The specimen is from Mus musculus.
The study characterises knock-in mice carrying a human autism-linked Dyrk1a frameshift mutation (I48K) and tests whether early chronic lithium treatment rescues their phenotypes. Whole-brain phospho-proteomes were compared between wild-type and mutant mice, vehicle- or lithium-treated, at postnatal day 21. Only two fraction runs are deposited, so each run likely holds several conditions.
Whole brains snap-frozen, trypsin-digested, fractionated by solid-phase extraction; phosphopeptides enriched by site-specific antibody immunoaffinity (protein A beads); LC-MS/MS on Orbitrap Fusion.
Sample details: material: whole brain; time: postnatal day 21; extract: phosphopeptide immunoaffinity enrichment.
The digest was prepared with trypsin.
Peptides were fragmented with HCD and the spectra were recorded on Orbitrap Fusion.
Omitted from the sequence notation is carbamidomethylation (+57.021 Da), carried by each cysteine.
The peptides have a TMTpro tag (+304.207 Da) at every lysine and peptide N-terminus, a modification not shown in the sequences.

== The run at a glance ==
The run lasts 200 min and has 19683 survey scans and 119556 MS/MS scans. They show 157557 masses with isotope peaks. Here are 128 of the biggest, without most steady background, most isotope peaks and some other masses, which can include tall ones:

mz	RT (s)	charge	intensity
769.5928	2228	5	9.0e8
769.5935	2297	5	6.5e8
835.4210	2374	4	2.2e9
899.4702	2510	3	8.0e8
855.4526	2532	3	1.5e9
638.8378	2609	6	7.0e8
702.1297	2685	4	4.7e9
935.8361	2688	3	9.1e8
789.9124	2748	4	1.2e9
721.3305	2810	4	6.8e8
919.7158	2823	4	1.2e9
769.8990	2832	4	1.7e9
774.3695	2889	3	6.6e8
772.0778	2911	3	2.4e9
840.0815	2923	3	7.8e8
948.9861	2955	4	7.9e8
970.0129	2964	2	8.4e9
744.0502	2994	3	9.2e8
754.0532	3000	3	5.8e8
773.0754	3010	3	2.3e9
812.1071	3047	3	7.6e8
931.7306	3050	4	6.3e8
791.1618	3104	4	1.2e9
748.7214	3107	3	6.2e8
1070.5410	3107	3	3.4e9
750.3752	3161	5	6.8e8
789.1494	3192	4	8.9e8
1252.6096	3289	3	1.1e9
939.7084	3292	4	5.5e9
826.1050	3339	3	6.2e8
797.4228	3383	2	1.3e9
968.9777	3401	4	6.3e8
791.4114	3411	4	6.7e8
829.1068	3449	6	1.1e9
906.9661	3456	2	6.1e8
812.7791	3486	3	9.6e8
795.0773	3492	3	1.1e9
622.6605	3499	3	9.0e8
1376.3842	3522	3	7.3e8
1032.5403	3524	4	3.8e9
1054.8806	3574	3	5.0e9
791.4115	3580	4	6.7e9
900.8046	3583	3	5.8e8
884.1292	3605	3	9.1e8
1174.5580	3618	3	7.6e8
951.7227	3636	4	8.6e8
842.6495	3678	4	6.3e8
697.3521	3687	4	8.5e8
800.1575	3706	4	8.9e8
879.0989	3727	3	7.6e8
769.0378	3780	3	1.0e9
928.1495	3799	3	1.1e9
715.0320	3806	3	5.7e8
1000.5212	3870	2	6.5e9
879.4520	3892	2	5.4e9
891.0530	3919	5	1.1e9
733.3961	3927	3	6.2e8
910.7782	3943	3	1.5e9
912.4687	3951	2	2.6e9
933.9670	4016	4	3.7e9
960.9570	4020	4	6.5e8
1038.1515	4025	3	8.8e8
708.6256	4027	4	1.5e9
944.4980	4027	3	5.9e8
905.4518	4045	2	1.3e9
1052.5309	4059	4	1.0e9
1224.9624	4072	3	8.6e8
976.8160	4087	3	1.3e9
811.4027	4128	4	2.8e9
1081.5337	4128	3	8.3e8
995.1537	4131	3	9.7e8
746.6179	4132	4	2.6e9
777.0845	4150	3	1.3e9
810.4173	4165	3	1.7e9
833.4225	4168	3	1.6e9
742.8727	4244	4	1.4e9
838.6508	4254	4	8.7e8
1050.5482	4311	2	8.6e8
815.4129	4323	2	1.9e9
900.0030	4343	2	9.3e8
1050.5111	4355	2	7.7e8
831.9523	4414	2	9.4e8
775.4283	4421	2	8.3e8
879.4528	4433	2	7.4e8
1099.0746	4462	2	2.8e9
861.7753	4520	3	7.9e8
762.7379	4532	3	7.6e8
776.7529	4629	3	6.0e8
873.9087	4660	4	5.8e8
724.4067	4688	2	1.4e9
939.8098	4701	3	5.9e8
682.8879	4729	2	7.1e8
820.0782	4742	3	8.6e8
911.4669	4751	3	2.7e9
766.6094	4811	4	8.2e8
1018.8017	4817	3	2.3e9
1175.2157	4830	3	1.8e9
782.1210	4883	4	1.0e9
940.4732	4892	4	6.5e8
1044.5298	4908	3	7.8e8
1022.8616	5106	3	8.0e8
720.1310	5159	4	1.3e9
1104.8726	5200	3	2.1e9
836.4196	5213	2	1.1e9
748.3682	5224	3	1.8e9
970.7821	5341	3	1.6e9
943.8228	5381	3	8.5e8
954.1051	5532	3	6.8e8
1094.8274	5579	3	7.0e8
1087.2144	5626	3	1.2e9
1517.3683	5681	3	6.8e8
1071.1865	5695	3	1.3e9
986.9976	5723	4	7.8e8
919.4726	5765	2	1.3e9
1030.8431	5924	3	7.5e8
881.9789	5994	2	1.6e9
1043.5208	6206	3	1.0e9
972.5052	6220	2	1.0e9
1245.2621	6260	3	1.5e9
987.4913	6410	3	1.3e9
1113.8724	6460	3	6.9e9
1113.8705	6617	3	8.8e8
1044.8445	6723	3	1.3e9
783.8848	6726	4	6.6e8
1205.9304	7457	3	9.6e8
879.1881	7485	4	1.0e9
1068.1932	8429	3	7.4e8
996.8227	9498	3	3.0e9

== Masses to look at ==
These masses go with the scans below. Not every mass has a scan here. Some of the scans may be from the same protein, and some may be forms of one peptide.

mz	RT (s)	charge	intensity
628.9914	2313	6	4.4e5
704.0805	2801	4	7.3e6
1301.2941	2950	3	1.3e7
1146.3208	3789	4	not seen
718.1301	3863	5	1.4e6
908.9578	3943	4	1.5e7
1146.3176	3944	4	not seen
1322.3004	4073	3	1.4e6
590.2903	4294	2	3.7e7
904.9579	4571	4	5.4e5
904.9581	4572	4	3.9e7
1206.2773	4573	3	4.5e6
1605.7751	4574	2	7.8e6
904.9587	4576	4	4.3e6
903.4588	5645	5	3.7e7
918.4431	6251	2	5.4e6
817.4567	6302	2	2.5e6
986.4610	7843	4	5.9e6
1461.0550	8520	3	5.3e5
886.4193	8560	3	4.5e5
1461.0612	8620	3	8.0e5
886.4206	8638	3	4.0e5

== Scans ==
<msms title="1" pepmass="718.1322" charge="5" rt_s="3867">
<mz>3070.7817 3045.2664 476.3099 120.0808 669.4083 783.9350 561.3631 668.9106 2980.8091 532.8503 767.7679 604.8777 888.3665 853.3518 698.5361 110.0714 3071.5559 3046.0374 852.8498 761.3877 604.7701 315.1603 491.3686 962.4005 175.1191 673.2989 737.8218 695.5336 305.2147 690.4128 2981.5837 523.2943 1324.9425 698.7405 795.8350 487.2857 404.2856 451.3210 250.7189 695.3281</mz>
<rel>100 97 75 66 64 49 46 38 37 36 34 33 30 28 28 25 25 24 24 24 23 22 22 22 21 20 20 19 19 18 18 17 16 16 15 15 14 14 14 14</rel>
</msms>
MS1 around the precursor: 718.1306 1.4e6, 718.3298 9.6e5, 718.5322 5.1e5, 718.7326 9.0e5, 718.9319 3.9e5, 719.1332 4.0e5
Peptide candidates:
* VKDIGSENDFADDEHSTFEDNDS(+79.97)RR [strong]
Protein: Sodium channel protein type 2 subunit alpha (Scn2a, B1AWN6)
Matched peaks:
m/z 110.0714: imm(H)
m/z 120.0808: imm(F)
m/z 175.1191: y1
m/z 305.2147: tag ion
m/z 315.1603: y5-H3PO4^2+
m/z 404.2856: b1
m/z 476.3099: b3^2+
m/z 532.8503: b4^2+
m/z 561.3631: b5^2+
m/z 604.7701: y10-H3PO4^2+
m/z 604.8777: b6^2+
m/z 673.2989: y11-H3PO4^2+
m/z 698.5361: precursor-H3PO4^5+
m/z 698.7405: precursor-H3PO4^5+ isotope
m/z 737.8218: y12-H3PO4^2+
m/z 783.9350: b9^2+
m/z 852.8498: y14-H3PO4^2+
m/z 853.3518: y14-H3PO4^2+ isotope
m/z 888.3665: y15-H3PO4^2+

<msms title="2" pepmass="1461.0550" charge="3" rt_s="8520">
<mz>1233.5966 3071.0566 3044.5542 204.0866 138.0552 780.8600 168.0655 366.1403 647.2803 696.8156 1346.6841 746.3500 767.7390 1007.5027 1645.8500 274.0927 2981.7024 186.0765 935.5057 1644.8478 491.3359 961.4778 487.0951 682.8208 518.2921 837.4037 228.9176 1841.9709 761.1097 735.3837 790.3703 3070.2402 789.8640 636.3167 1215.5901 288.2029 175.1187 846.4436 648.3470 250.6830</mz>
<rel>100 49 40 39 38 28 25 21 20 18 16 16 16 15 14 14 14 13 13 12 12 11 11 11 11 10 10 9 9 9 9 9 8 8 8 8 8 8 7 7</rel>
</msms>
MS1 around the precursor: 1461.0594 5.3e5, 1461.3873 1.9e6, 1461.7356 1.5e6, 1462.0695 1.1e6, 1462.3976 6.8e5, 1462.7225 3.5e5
Peptide candidates:
* M(+15.99)HSAVDCN(+0.98)GVVS(+79.97)LVGGPSALTSPVGQLLPEGTTTETEIR [strong]
Protein: Sodium channel protein type 2 subunit alpha (Scn2a, B1AWN6)
Matched peaks:
m/z 175.1187: y1
m/z 288.2029: y2
m/z 366.1403: int(VVS(+79.97))
m/z 518.2921: y4
m/z 647.2803: b9^2+
m/z 648.3470: a3
m/z 696.8156: b10^2+
m/z 746.3500: b11^2+
m/z 780.8600: b12-H3PO4^2+
m/z 837.4037: b13-H3PO4^2+
m/z 846.4436: b5
m/z 961.4778: b6
m/z 1007.5027: y9
m/z 1215.5901: y11-H2O
m/z 1233.5966: y11
m/z 1346.6841: y12
m/z 1644.8478: y15
m/z 1645.8500: y15 isotope

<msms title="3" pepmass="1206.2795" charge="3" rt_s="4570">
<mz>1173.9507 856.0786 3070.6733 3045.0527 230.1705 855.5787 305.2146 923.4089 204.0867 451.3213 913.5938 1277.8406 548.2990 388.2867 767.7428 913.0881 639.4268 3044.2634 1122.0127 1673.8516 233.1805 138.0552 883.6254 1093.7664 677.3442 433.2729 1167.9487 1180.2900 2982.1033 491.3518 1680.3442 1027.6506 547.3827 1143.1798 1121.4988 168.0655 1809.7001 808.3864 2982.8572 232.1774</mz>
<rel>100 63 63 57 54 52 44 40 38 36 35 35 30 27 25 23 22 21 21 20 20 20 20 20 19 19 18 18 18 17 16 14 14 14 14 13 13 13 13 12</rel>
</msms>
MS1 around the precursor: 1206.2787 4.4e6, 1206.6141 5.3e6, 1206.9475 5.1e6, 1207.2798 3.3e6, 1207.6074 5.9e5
Peptide candidates:
* QDEMDES(+79.97)DDDLDDKPSPIKK [very strong]
Protein: Arf-GAP with SH3 domain, ANK repeat and PH domain-containing protein 1 (Asap1, Q9QWY8)
Matched peaks:
m/z 305.2146: tag ion
m/z 433.2729: b1
m/z 451.3213: y1
m/z 547.3827: y4^2+
m/z 548.2990: b2
m/z 639.4268: y6^2+
m/z 677.3442: b3
m/z 808.3864: b4
m/z 855.5787: y7^2+
m/z 856.0786: y7^2+ isotope
m/z 883.6254: y2
m/z 913.0881: y8^2+
m/z 913.5938: y8^2+ isotope
m/z 923.4089: b5
m/z 1093.7664: y4
m/z 1121.4988: b14-H3PO4^2+
m/z 1277.8406: y6
m/z 1809.7001: b13-H3PO4

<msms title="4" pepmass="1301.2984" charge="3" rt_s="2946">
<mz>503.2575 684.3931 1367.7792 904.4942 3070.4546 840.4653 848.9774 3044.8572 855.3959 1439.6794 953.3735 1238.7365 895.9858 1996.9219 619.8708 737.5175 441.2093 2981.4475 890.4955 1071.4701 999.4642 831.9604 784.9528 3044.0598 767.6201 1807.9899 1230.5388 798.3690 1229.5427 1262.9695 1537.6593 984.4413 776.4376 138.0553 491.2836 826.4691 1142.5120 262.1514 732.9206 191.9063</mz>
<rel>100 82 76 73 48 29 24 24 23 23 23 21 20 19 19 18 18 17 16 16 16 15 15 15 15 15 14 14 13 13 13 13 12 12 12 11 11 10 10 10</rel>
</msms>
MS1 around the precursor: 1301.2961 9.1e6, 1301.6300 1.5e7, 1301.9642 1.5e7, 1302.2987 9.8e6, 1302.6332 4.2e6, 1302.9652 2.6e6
Peptide candidates:
* KANSTQEPSQQPASSGASPLSASEGPES(+79.97)PGSSR [very strong]
Protein: PDZ and LIM domain protein 5 (Pdlim5, Q8CI51)
Matched peaks:
m/z 262.1514: y2
m/z 441.2093: int(PSQQ)
m/z 503.2575: y5
m/z 619.8708: b6^2+
m/z 684.3931: b7^2+
m/z 732.9206: b8^2+
m/z 737.5175: b1
m/z 776.4376: b9^2+
m/z 798.3690: y8-H3PO4
m/z 840.4653: b10^2+
m/z 855.3959: y9-H3PO4
m/z 895.9858: b11-NH3^2+
m/z 904.4942: b11^2+
m/z 953.3735: y9
m/z 984.4413: y10-H3PO4
m/z 1071.4701: y11-H3PO4
m/z 1142.5120: y12-H3PO4
m/z 1229.5427: y13-H3PO4
m/z 1230.5388: y13-H3PO4 isotope
m/z 1238.7365: b6
m/z 1367.7792: b7
m/z 1439.6794: y15-H3PO4
m/z 1537.6593: y15
m/z 1807.9899: b11
m/z 1996.9219: y22-H3PO4

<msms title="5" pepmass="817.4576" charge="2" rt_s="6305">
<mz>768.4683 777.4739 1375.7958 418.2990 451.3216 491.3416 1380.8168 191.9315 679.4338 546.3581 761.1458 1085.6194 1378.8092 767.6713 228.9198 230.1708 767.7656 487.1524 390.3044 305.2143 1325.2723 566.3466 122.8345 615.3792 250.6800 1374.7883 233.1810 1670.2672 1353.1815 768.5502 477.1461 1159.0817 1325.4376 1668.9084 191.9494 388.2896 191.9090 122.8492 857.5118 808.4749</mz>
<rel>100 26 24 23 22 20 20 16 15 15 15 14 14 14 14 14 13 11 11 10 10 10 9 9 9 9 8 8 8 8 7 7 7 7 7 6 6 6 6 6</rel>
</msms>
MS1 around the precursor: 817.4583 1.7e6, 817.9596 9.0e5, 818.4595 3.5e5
Peptide candidates:
* IQS(+79.97)LELDK [very strong]
Protein: Arf-GAP with SH3 domain, ANK repeat and PH domain-containing protein 1 (Asap1, Q9QWY8)
Matched peaks:
m/z 305.2143: tag ion
m/z 390.3044: a1
m/z 418.2990: b1
m/z 451.3216: y1
m/z 546.3581: b2
m/z 566.3466: y2
m/z 615.3792: b3-H3PO4
m/z 679.4338: y3
m/z 768.4683: precursor-H3PO4^2+
m/z 808.4749: y4
m/z 857.5118: b5-H3PO4
m/z 1085.6194: b7-H3PO4

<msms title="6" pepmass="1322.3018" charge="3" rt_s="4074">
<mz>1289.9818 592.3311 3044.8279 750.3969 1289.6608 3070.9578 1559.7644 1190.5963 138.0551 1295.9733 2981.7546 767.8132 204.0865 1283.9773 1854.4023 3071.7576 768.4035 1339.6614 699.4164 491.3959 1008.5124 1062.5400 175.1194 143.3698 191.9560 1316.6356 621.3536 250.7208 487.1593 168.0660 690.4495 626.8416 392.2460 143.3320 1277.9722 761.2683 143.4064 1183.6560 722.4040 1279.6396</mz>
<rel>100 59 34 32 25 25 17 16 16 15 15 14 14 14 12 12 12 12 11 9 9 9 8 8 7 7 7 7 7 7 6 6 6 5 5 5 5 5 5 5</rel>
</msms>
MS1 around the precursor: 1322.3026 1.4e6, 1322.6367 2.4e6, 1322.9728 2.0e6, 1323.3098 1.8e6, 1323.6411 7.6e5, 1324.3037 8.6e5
Peptide candidates:
* STQEPSQQPASSGASPLSASEGPES(+79.97)PGSSRPSVAGLR [strong]
Protein: PDZ and LIM domain protein 5 (Pdlim5, Q8CI51)
Matched peaks:
m/z 175.1194: y1
m/z 392.2460: b1
m/z 592.3311: y12^2+
m/z 621.3536: b3
m/z 626.8416: y13-H3PO4^2+
m/z 699.4164: y7
m/z 722.4040: a4
m/z 750.3969: b4
m/z 768.4035: y16-H3PO4^2+
m/z 1062.5400: b7
m/z 1183.6560: y12
m/z 1190.5963: b8
m/z 1316.6356: precursor-NH3^3+

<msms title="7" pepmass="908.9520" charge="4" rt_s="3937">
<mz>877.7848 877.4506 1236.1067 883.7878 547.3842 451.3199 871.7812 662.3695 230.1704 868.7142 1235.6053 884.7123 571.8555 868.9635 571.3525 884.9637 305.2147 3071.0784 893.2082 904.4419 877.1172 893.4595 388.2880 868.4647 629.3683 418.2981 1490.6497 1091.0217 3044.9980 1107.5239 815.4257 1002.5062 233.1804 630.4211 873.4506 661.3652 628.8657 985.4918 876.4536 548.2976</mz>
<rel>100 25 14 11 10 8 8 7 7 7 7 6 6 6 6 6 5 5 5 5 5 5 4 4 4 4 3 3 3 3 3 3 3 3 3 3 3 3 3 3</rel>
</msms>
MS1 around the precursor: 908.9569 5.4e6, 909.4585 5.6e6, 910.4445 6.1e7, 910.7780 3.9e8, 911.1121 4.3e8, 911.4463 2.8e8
Compared with scan 3, this peptide measures about 15.96 Da heavier. Shared peaks include scan 3's b2, y1 and y4^2+.
Peptide candidates:
* QDEM(+15.99)DESDDDLDDKPS(+79.97)PIKK [weak]
Protein: Arf-GAP with SH3 domain, ANK repeat and PH domain-containing protein 1 (Asap1, Q9QWY8), if the peptide is right
Matched peaks:
m/z 305.2147: tag ion
m/z 451.3199: y1
m/z 547.3842: y4^2+
m/z 548.2976: b2
m/z 630.4211: y6-H3PO4^2+
m/z 904.4419: precursor-H2O^4+

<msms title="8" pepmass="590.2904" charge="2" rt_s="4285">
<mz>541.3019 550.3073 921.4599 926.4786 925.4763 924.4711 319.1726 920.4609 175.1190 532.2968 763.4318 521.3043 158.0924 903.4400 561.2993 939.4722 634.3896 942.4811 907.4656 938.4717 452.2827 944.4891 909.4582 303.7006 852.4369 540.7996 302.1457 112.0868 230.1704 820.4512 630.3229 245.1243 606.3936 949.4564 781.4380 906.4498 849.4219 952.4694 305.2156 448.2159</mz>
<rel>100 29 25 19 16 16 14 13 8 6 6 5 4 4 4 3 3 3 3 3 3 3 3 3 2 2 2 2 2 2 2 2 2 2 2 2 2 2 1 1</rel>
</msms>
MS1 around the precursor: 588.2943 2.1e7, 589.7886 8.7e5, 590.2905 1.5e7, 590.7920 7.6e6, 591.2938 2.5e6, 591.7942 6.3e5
Peptide candidates:
* FS(+79.97)LEGSR [very strong]
Protein: Sodium channel protein type 2 subunit alpha (Scn2a, B1AWN6)
Matched peaks:
m/z 112.0868: imm(R-NH3)
m/z 158.0924: y1-NH3
m/z 175.1190: y1
m/z 245.1243: y2-NH3
m/z 302.1457: y3-NH3
m/z 305.2156: tag ion
m/z 319.1726: y3
m/z 448.2159: y4
m/z 452.2827: b1
m/z 521.3043: b2-H3PO4
m/z 541.3019: precursor-H3PO4^2+
m/z 561.2993: y5
m/z 630.3229: y6-H3PO4
m/z 634.3896: b3-H3PO4
m/z 763.4318: b4-H3PO4
m/z 820.4512: b5-H3PO4

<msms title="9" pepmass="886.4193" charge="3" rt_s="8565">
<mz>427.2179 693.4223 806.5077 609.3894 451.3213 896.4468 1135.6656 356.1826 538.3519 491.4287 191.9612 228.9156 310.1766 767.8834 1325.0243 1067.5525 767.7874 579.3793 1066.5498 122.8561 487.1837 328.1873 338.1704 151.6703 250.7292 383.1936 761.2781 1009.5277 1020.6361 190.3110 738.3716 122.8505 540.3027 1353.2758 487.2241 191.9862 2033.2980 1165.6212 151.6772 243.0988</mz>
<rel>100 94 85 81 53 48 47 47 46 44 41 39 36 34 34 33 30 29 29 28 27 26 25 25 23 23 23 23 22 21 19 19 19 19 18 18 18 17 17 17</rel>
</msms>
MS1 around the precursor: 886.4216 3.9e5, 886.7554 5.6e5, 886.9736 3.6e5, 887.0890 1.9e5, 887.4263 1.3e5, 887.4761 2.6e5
Peptide candidates:
* DFSGAGGIGVFSES(+79.97)S(+79.97)SVASK [very weak]
* DFSGAGGIGVFSES(+79.97)SS(+79.97)VASK [very weak]
* DFSGAGGIGVFSESS(+79.97)S(+79.97)VASK [very weak]
* DFSGAGGIGVFS(+79.97)ESS(+79.97)SVASK [very weak]
Positional isomers that this scan does not fully resolve.
Protein: Sodium channel protein type 2 subunit alpha (Scn2a, B1AWN6), if the peptide is right
Matched peaks (first sequence):
m/z 451.3213: y1
m/z 538.3519: y2
m/z 609.3894: y3
m/z 896.4468: b7
m/z 1009.5277: b8
m/z 1066.5498: b9
m/z 1067.5525: b9 isotope
m/z 1165.6212: b10

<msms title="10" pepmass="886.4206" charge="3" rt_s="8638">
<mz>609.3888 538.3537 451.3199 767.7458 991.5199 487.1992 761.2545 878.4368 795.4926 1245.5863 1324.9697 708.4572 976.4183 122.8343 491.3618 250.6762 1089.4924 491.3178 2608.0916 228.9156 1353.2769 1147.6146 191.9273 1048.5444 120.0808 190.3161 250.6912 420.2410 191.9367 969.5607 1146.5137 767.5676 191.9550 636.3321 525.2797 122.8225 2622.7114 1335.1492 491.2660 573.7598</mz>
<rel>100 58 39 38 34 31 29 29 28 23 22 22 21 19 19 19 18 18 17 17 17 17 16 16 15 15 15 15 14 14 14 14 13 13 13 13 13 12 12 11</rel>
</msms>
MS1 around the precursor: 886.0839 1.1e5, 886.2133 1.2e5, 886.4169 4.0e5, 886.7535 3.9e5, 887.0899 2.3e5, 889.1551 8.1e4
Peptide candidates:
* DFS(+79.97)GAGGIGVFS(+79.97)ESSSVASK [strong]
* DFS(+79.97)GAGGIGVFSES(+79.97)SSVASK [very weak]
* DFS(+79.97)GAGGIGVFSESS(+79.97)SVASK [very weak]
Positional isomers that this scan does not fully resolve.
Protein: Sodium channel protein type 2 subunit alpha (Scn2a, B1AWN6)
Matched peaks (first sequence):
m/z 120.0808: imm(F)
m/z 420.2410: b1
m/z 451.3199: y1
m/z 538.3537: y2
m/z 609.3888: y3
m/z 636.3321: b3-H3PO4
m/z 708.4572: y4
m/z 795.4926: y5
m/z 878.4368: b7-H3PO4
m/z 969.5607: y7
m/z 976.4183: b7
m/z 991.5199: b8-H3PO4
m/z 1048.5444: b9-H3PO4
m/z 1089.4924: b8
m/z 1146.5137: b9
m/z 1147.6146: b10-H3PO4
m/z 1245.5863: b10

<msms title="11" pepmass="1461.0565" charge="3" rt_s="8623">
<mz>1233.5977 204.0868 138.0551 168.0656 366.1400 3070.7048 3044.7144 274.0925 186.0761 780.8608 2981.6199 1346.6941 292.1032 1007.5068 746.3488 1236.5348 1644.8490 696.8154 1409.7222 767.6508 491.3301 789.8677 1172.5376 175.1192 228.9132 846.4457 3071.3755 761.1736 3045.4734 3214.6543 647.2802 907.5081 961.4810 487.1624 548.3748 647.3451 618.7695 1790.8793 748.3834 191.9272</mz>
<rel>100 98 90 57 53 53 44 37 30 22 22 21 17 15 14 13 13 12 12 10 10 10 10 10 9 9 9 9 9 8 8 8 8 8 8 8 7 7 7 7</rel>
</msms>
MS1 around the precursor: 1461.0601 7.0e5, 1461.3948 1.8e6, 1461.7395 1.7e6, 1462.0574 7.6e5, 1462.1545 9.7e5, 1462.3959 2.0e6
The same precursor as scan 2, but 2 min later. Recurring here: that scan's b9^2+, b10^2+, b11^2+, y1, y9, y11, y12 and y15.
Peptide candidates:
* M(+15.99)HSAVDCN(+0.98)GVVS(+79.97)LVGGPSALTSPVGQLLPEGTTTETEIR [strong]
Protein: Sodium channel protein type 2 subunit alpha (Scn2a, B1AWN6)
Matched peaks:
m/z 175.1192: y1
m/z 366.1400: int(VVS(+79.97))
m/z 618.7695: b8^2+
m/z 647.2802: b9^2+
m/z 696.8154: b10^2+
m/z 746.3488: b11^2+
m/z 748.3834: y6
m/z 780.8608: b12-H3PO4^2+
m/z 846.4457: b5
m/z 961.4810: b6
m/z 1007.5068: y9
m/z 1172.5376: b8-CH4SO
m/z 1233.5977: y11
m/z 1236.5348: b8
m/z 1346.6941: y12
m/z 1644.8490: y15

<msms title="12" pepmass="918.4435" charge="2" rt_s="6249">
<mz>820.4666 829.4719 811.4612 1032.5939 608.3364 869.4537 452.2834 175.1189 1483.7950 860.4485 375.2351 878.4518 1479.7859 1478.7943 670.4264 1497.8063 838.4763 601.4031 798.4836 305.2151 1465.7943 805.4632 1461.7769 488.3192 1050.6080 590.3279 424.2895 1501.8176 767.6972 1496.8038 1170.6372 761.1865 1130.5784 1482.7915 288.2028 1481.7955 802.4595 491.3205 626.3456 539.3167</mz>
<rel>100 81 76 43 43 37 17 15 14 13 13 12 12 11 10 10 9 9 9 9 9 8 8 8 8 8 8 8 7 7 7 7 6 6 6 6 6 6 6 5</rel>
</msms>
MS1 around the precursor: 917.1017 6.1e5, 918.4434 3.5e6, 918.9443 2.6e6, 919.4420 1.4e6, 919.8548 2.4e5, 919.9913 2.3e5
Peptide candidates:
* FSS(+79.97)PHQS(+79.97)LLSIR [very strong]
Protein: Sodium channel protein type 2 subunit alpha (Scn2a, B1AWN6)
Matched peaks:
m/z 175.1189: y1
m/z 288.2028: y2
m/z 305.2151: tag ion
m/z 375.2351: y3
m/z 424.2895: a1
m/z 452.2834: b1
m/z 488.3192: y4
m/z 539.3167: b2
m/z 601.4031: y5
m/z 608.3364: b3-H3PO4
m/z 670.4264: y6-H3PO4
m/z 798.4836: y7-H3PO4
m/z 869.4537: precursor-H3PO4^2+
m/z 878.4518: y7-H2O
m/z 1032.5939: y9-H3PO4
m/z 1130.5784: y9

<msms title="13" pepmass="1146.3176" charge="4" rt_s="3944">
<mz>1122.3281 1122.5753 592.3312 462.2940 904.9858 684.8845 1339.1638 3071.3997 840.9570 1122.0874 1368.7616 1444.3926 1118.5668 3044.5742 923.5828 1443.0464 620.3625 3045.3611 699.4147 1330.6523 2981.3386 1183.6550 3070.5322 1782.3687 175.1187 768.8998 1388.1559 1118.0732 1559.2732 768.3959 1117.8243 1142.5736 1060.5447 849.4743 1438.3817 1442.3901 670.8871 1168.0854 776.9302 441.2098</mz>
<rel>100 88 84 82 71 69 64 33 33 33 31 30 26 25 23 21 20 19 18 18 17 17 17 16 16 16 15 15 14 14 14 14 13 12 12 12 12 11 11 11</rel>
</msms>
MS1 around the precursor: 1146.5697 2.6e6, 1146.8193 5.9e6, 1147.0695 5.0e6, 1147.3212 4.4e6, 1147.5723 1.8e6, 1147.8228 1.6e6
Against scan 6, the neutral mass is about 617.36 Da heavier. Recurring here: scan 6's y1, y7, y12 and y12^2+.
Peptide candidates:
* KANSTQEPSQQPASSGASPLSASEGPES(+79.97)PGSSRPSVAGLR [weak]
Protein: PDZ and LIM domain protein 5 (Pdlim5, Q8CI51), if the peptide is right
Matched peaks:
m/z 175.1187: y1
m/z 441.2098: int(PSQQ)
m/z 592.3312: y12^2+
m/z 699.4147: y7
m/z 768.3959: y16-H3PO4^2+
m/z 768.8998: y16-H3PO4^2+ isotope
m/z 1060.5447: y22-H3PO4^2+
m/z 1168.0854: y25-H3PO4^2+
m/z 1183.6550: y12
m/z 1339.1638: y29-H3PO4^2+
m/z 1388.1559: y29^2+
m/z 1559.2732: y33-H3PO4^2+

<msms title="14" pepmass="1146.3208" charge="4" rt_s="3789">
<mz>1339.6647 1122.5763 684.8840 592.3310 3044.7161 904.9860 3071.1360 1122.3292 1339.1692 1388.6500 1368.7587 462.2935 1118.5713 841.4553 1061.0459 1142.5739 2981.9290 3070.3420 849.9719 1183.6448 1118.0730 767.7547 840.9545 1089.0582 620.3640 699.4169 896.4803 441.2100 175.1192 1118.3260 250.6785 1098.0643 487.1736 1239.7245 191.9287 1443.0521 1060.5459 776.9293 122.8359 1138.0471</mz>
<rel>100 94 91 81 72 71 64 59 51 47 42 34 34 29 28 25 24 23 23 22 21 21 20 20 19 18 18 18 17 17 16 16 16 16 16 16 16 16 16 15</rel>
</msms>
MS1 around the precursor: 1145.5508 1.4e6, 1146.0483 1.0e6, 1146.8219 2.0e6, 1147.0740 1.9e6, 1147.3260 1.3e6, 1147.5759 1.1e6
Peptide candidates:
* KANSTQEPSQQPASSGASPLSASEGPES(+79.97)PGSSRPSVAGLR [weak]
* KANSTQEPSQQPASSGASPLSAS(+79.97)EGPESPGSSRPSVAGLR [very weak]
* KANSTQEPSQQPASSGASPLS(+79.97)ASEGPESPGSSRPSVAGLR [very weak]
Positional isomers that this scan does not fully resolve.
Protein: PDZ and LIM domain protein 5 (Pdlim5, Q8CI51), if the peptide is right
Matched peaks (first sequence):
m/z 175.1192: y1
m/z 592.3310: y12^2+
m/z 699.4169: y7
m/z 1060.5459: y22-H3PO4^2+
m/z 1061.0459: y22-H3PO4^2+ isotope
m/z 1183.6448: y12
m/z 1339.1692: y29-H3PO4^2+
m/z 1339.6647: y29-H3PO4^2+ isotope

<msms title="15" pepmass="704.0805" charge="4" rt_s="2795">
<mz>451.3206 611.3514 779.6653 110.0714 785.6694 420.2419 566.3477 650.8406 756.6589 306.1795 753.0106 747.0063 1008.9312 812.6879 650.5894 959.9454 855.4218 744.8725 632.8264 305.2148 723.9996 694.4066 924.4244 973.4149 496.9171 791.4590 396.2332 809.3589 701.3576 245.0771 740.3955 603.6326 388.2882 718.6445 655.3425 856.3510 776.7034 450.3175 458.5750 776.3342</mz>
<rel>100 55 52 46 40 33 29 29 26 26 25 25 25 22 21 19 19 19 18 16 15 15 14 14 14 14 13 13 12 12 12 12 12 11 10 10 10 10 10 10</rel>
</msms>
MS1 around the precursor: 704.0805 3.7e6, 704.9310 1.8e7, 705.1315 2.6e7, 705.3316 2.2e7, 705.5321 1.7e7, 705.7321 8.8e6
Peptide candidates:
* SPRPQSFCHSSS(+79.97)IS(+79.97)PQDK [weak]
* SPRPQSFCHSS(+79.97)SIS(+79.97)PQDK [very weak]
* SPRPQSFCHSS(+79.97)S(+79.97)ISPQDK [very weak]
Positional isomers that this scan does not fully resolve.
Protein: Arf-GAP with SH3 domain, ANK repeat and PH domain-containing protein 1 (Asap1, Q9QWY8)
Matched peaks (first sequence):
m/z 110.0714: imm(H)
m/z 305.2148: tag ion
m/z 396.2332: y4^2+
m/z 451.3206: y1
m/z 496.9171: b10^3+
m/z 566.3477: y2
m/z 632.8264: b8^2+
m/z 694.4066: y3
m/z 701.3576: b9^2+
m/z 744.8725: b10^2+
m/z 791.4590: y4

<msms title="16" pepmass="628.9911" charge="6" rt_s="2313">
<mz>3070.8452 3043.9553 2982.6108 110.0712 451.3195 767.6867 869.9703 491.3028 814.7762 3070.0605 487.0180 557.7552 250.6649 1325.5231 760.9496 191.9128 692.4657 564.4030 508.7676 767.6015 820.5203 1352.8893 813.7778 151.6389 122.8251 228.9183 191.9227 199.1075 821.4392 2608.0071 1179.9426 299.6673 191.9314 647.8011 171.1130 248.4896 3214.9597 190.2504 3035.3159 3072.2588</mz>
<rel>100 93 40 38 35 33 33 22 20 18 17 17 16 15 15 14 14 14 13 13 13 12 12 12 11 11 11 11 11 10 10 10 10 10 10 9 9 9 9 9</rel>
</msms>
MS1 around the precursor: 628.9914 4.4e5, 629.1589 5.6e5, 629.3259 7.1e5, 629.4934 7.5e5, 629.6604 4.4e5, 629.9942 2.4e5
Peptide candidates: not identified

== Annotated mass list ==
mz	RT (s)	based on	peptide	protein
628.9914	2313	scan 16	unknown	-
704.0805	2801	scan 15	SPRPQSFCHSSS(+79.97)IS(+79.97)PQDK (site uncertain)	Asap1
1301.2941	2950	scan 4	KANSTQEPSQQPASSGASPLSASEGPES(+79.97)PGSSR	Pdlim5
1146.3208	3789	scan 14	KANSTQEPSQQPASSGASPLSASEGPES(+79.97)PGSSRPSVAGLR (only a guess)	Pdlim5, if the peptide is right
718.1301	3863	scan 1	VKDIGSENDFADDEHSTFEDNDS(+79.97)RR	Scn2a
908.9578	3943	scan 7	QDEM(+15.99)DESDDDLDDKPS(+79.97)PIKK (uncertain)	Asap1, if the peptide is right
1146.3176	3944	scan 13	KANSTQEPSQQPASSGASPLSASEGPES(+79.97)PGSSRPSVAGLR (uncertain)	Pdlim5, if the peptide is right
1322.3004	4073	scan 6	STQEPSQQPASSGASPLSASEGPES(+79.97)PGSSRPSVAGLR	Pdlim5
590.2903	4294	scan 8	FS(+79.97)LEGSR	Scn2a
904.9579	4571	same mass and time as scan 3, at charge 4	QDEMDES(+79.97)DDDLDDKPSPIKK	Asap1
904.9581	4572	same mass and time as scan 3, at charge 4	QDEMDES(+79.97)DDDLDDKPSPIKK	Asap1
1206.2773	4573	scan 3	QDEMDES(+79.97)DDDLDDKPSPIKK	Asap1
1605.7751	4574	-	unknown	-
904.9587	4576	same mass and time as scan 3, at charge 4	QDEMDES(+79.97)DDDLDDKPSPIKK	Asap1
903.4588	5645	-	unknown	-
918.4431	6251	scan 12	FSS(+79.97)PHQS(+79.97)LLSIR	Scn2a
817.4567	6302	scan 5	IQS(+79.97)LELDK	Asap1
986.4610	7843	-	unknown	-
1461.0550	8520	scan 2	M(+15.99)HSAVDCN(+0.98)GVVS(+79.97)LVGGPSALTSPVGQLLPEGTTTETEIR	Scn2a
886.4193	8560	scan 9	DFSGAGGIGVFSES(+79.97)S(+79.97)SVASK (only a guess)	Scn2a, if the peptide is right
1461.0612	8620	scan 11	M(+15.99)HSAVDCN(+0.98)GVVS(+79.97)LVGGPSALTSPVGQLLPEGTTTETEIR	Scn2a
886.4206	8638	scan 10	DFS(+79.97)GAGGIGVFS(+79.97)ESSSVASK (site uncertain)	Scn2a

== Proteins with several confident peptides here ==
- Scans 1, 2, 8, 10, 11 and 12: 5 peptides of Sodium channel protein type 2 subunit alpha (Scn2a, B1AWN6). These scans cover residues 473-492, 539-545, 552-563, 584-608 and 644-682 of its 2006 residues. Scan 9 may belong here too.
- Scans 3, 5 and 15: 3 peptides of Arf-GAP with SH3 domain, ANK repeat and PH domain-containing protein 1 (Asap1, Q9QWY8). These scans cover residues 506-513, 726-745 and 748-765 of its 1147 residues. Scan 7 may belong here too.
- Scans 4 and 6: 2 peptides of PDZ and LIM domain protein 5 (Pdlim5, Q8CI51). These scans cover residues 305-344 of its 591 residues. Scans 13 and 14 may belong here too.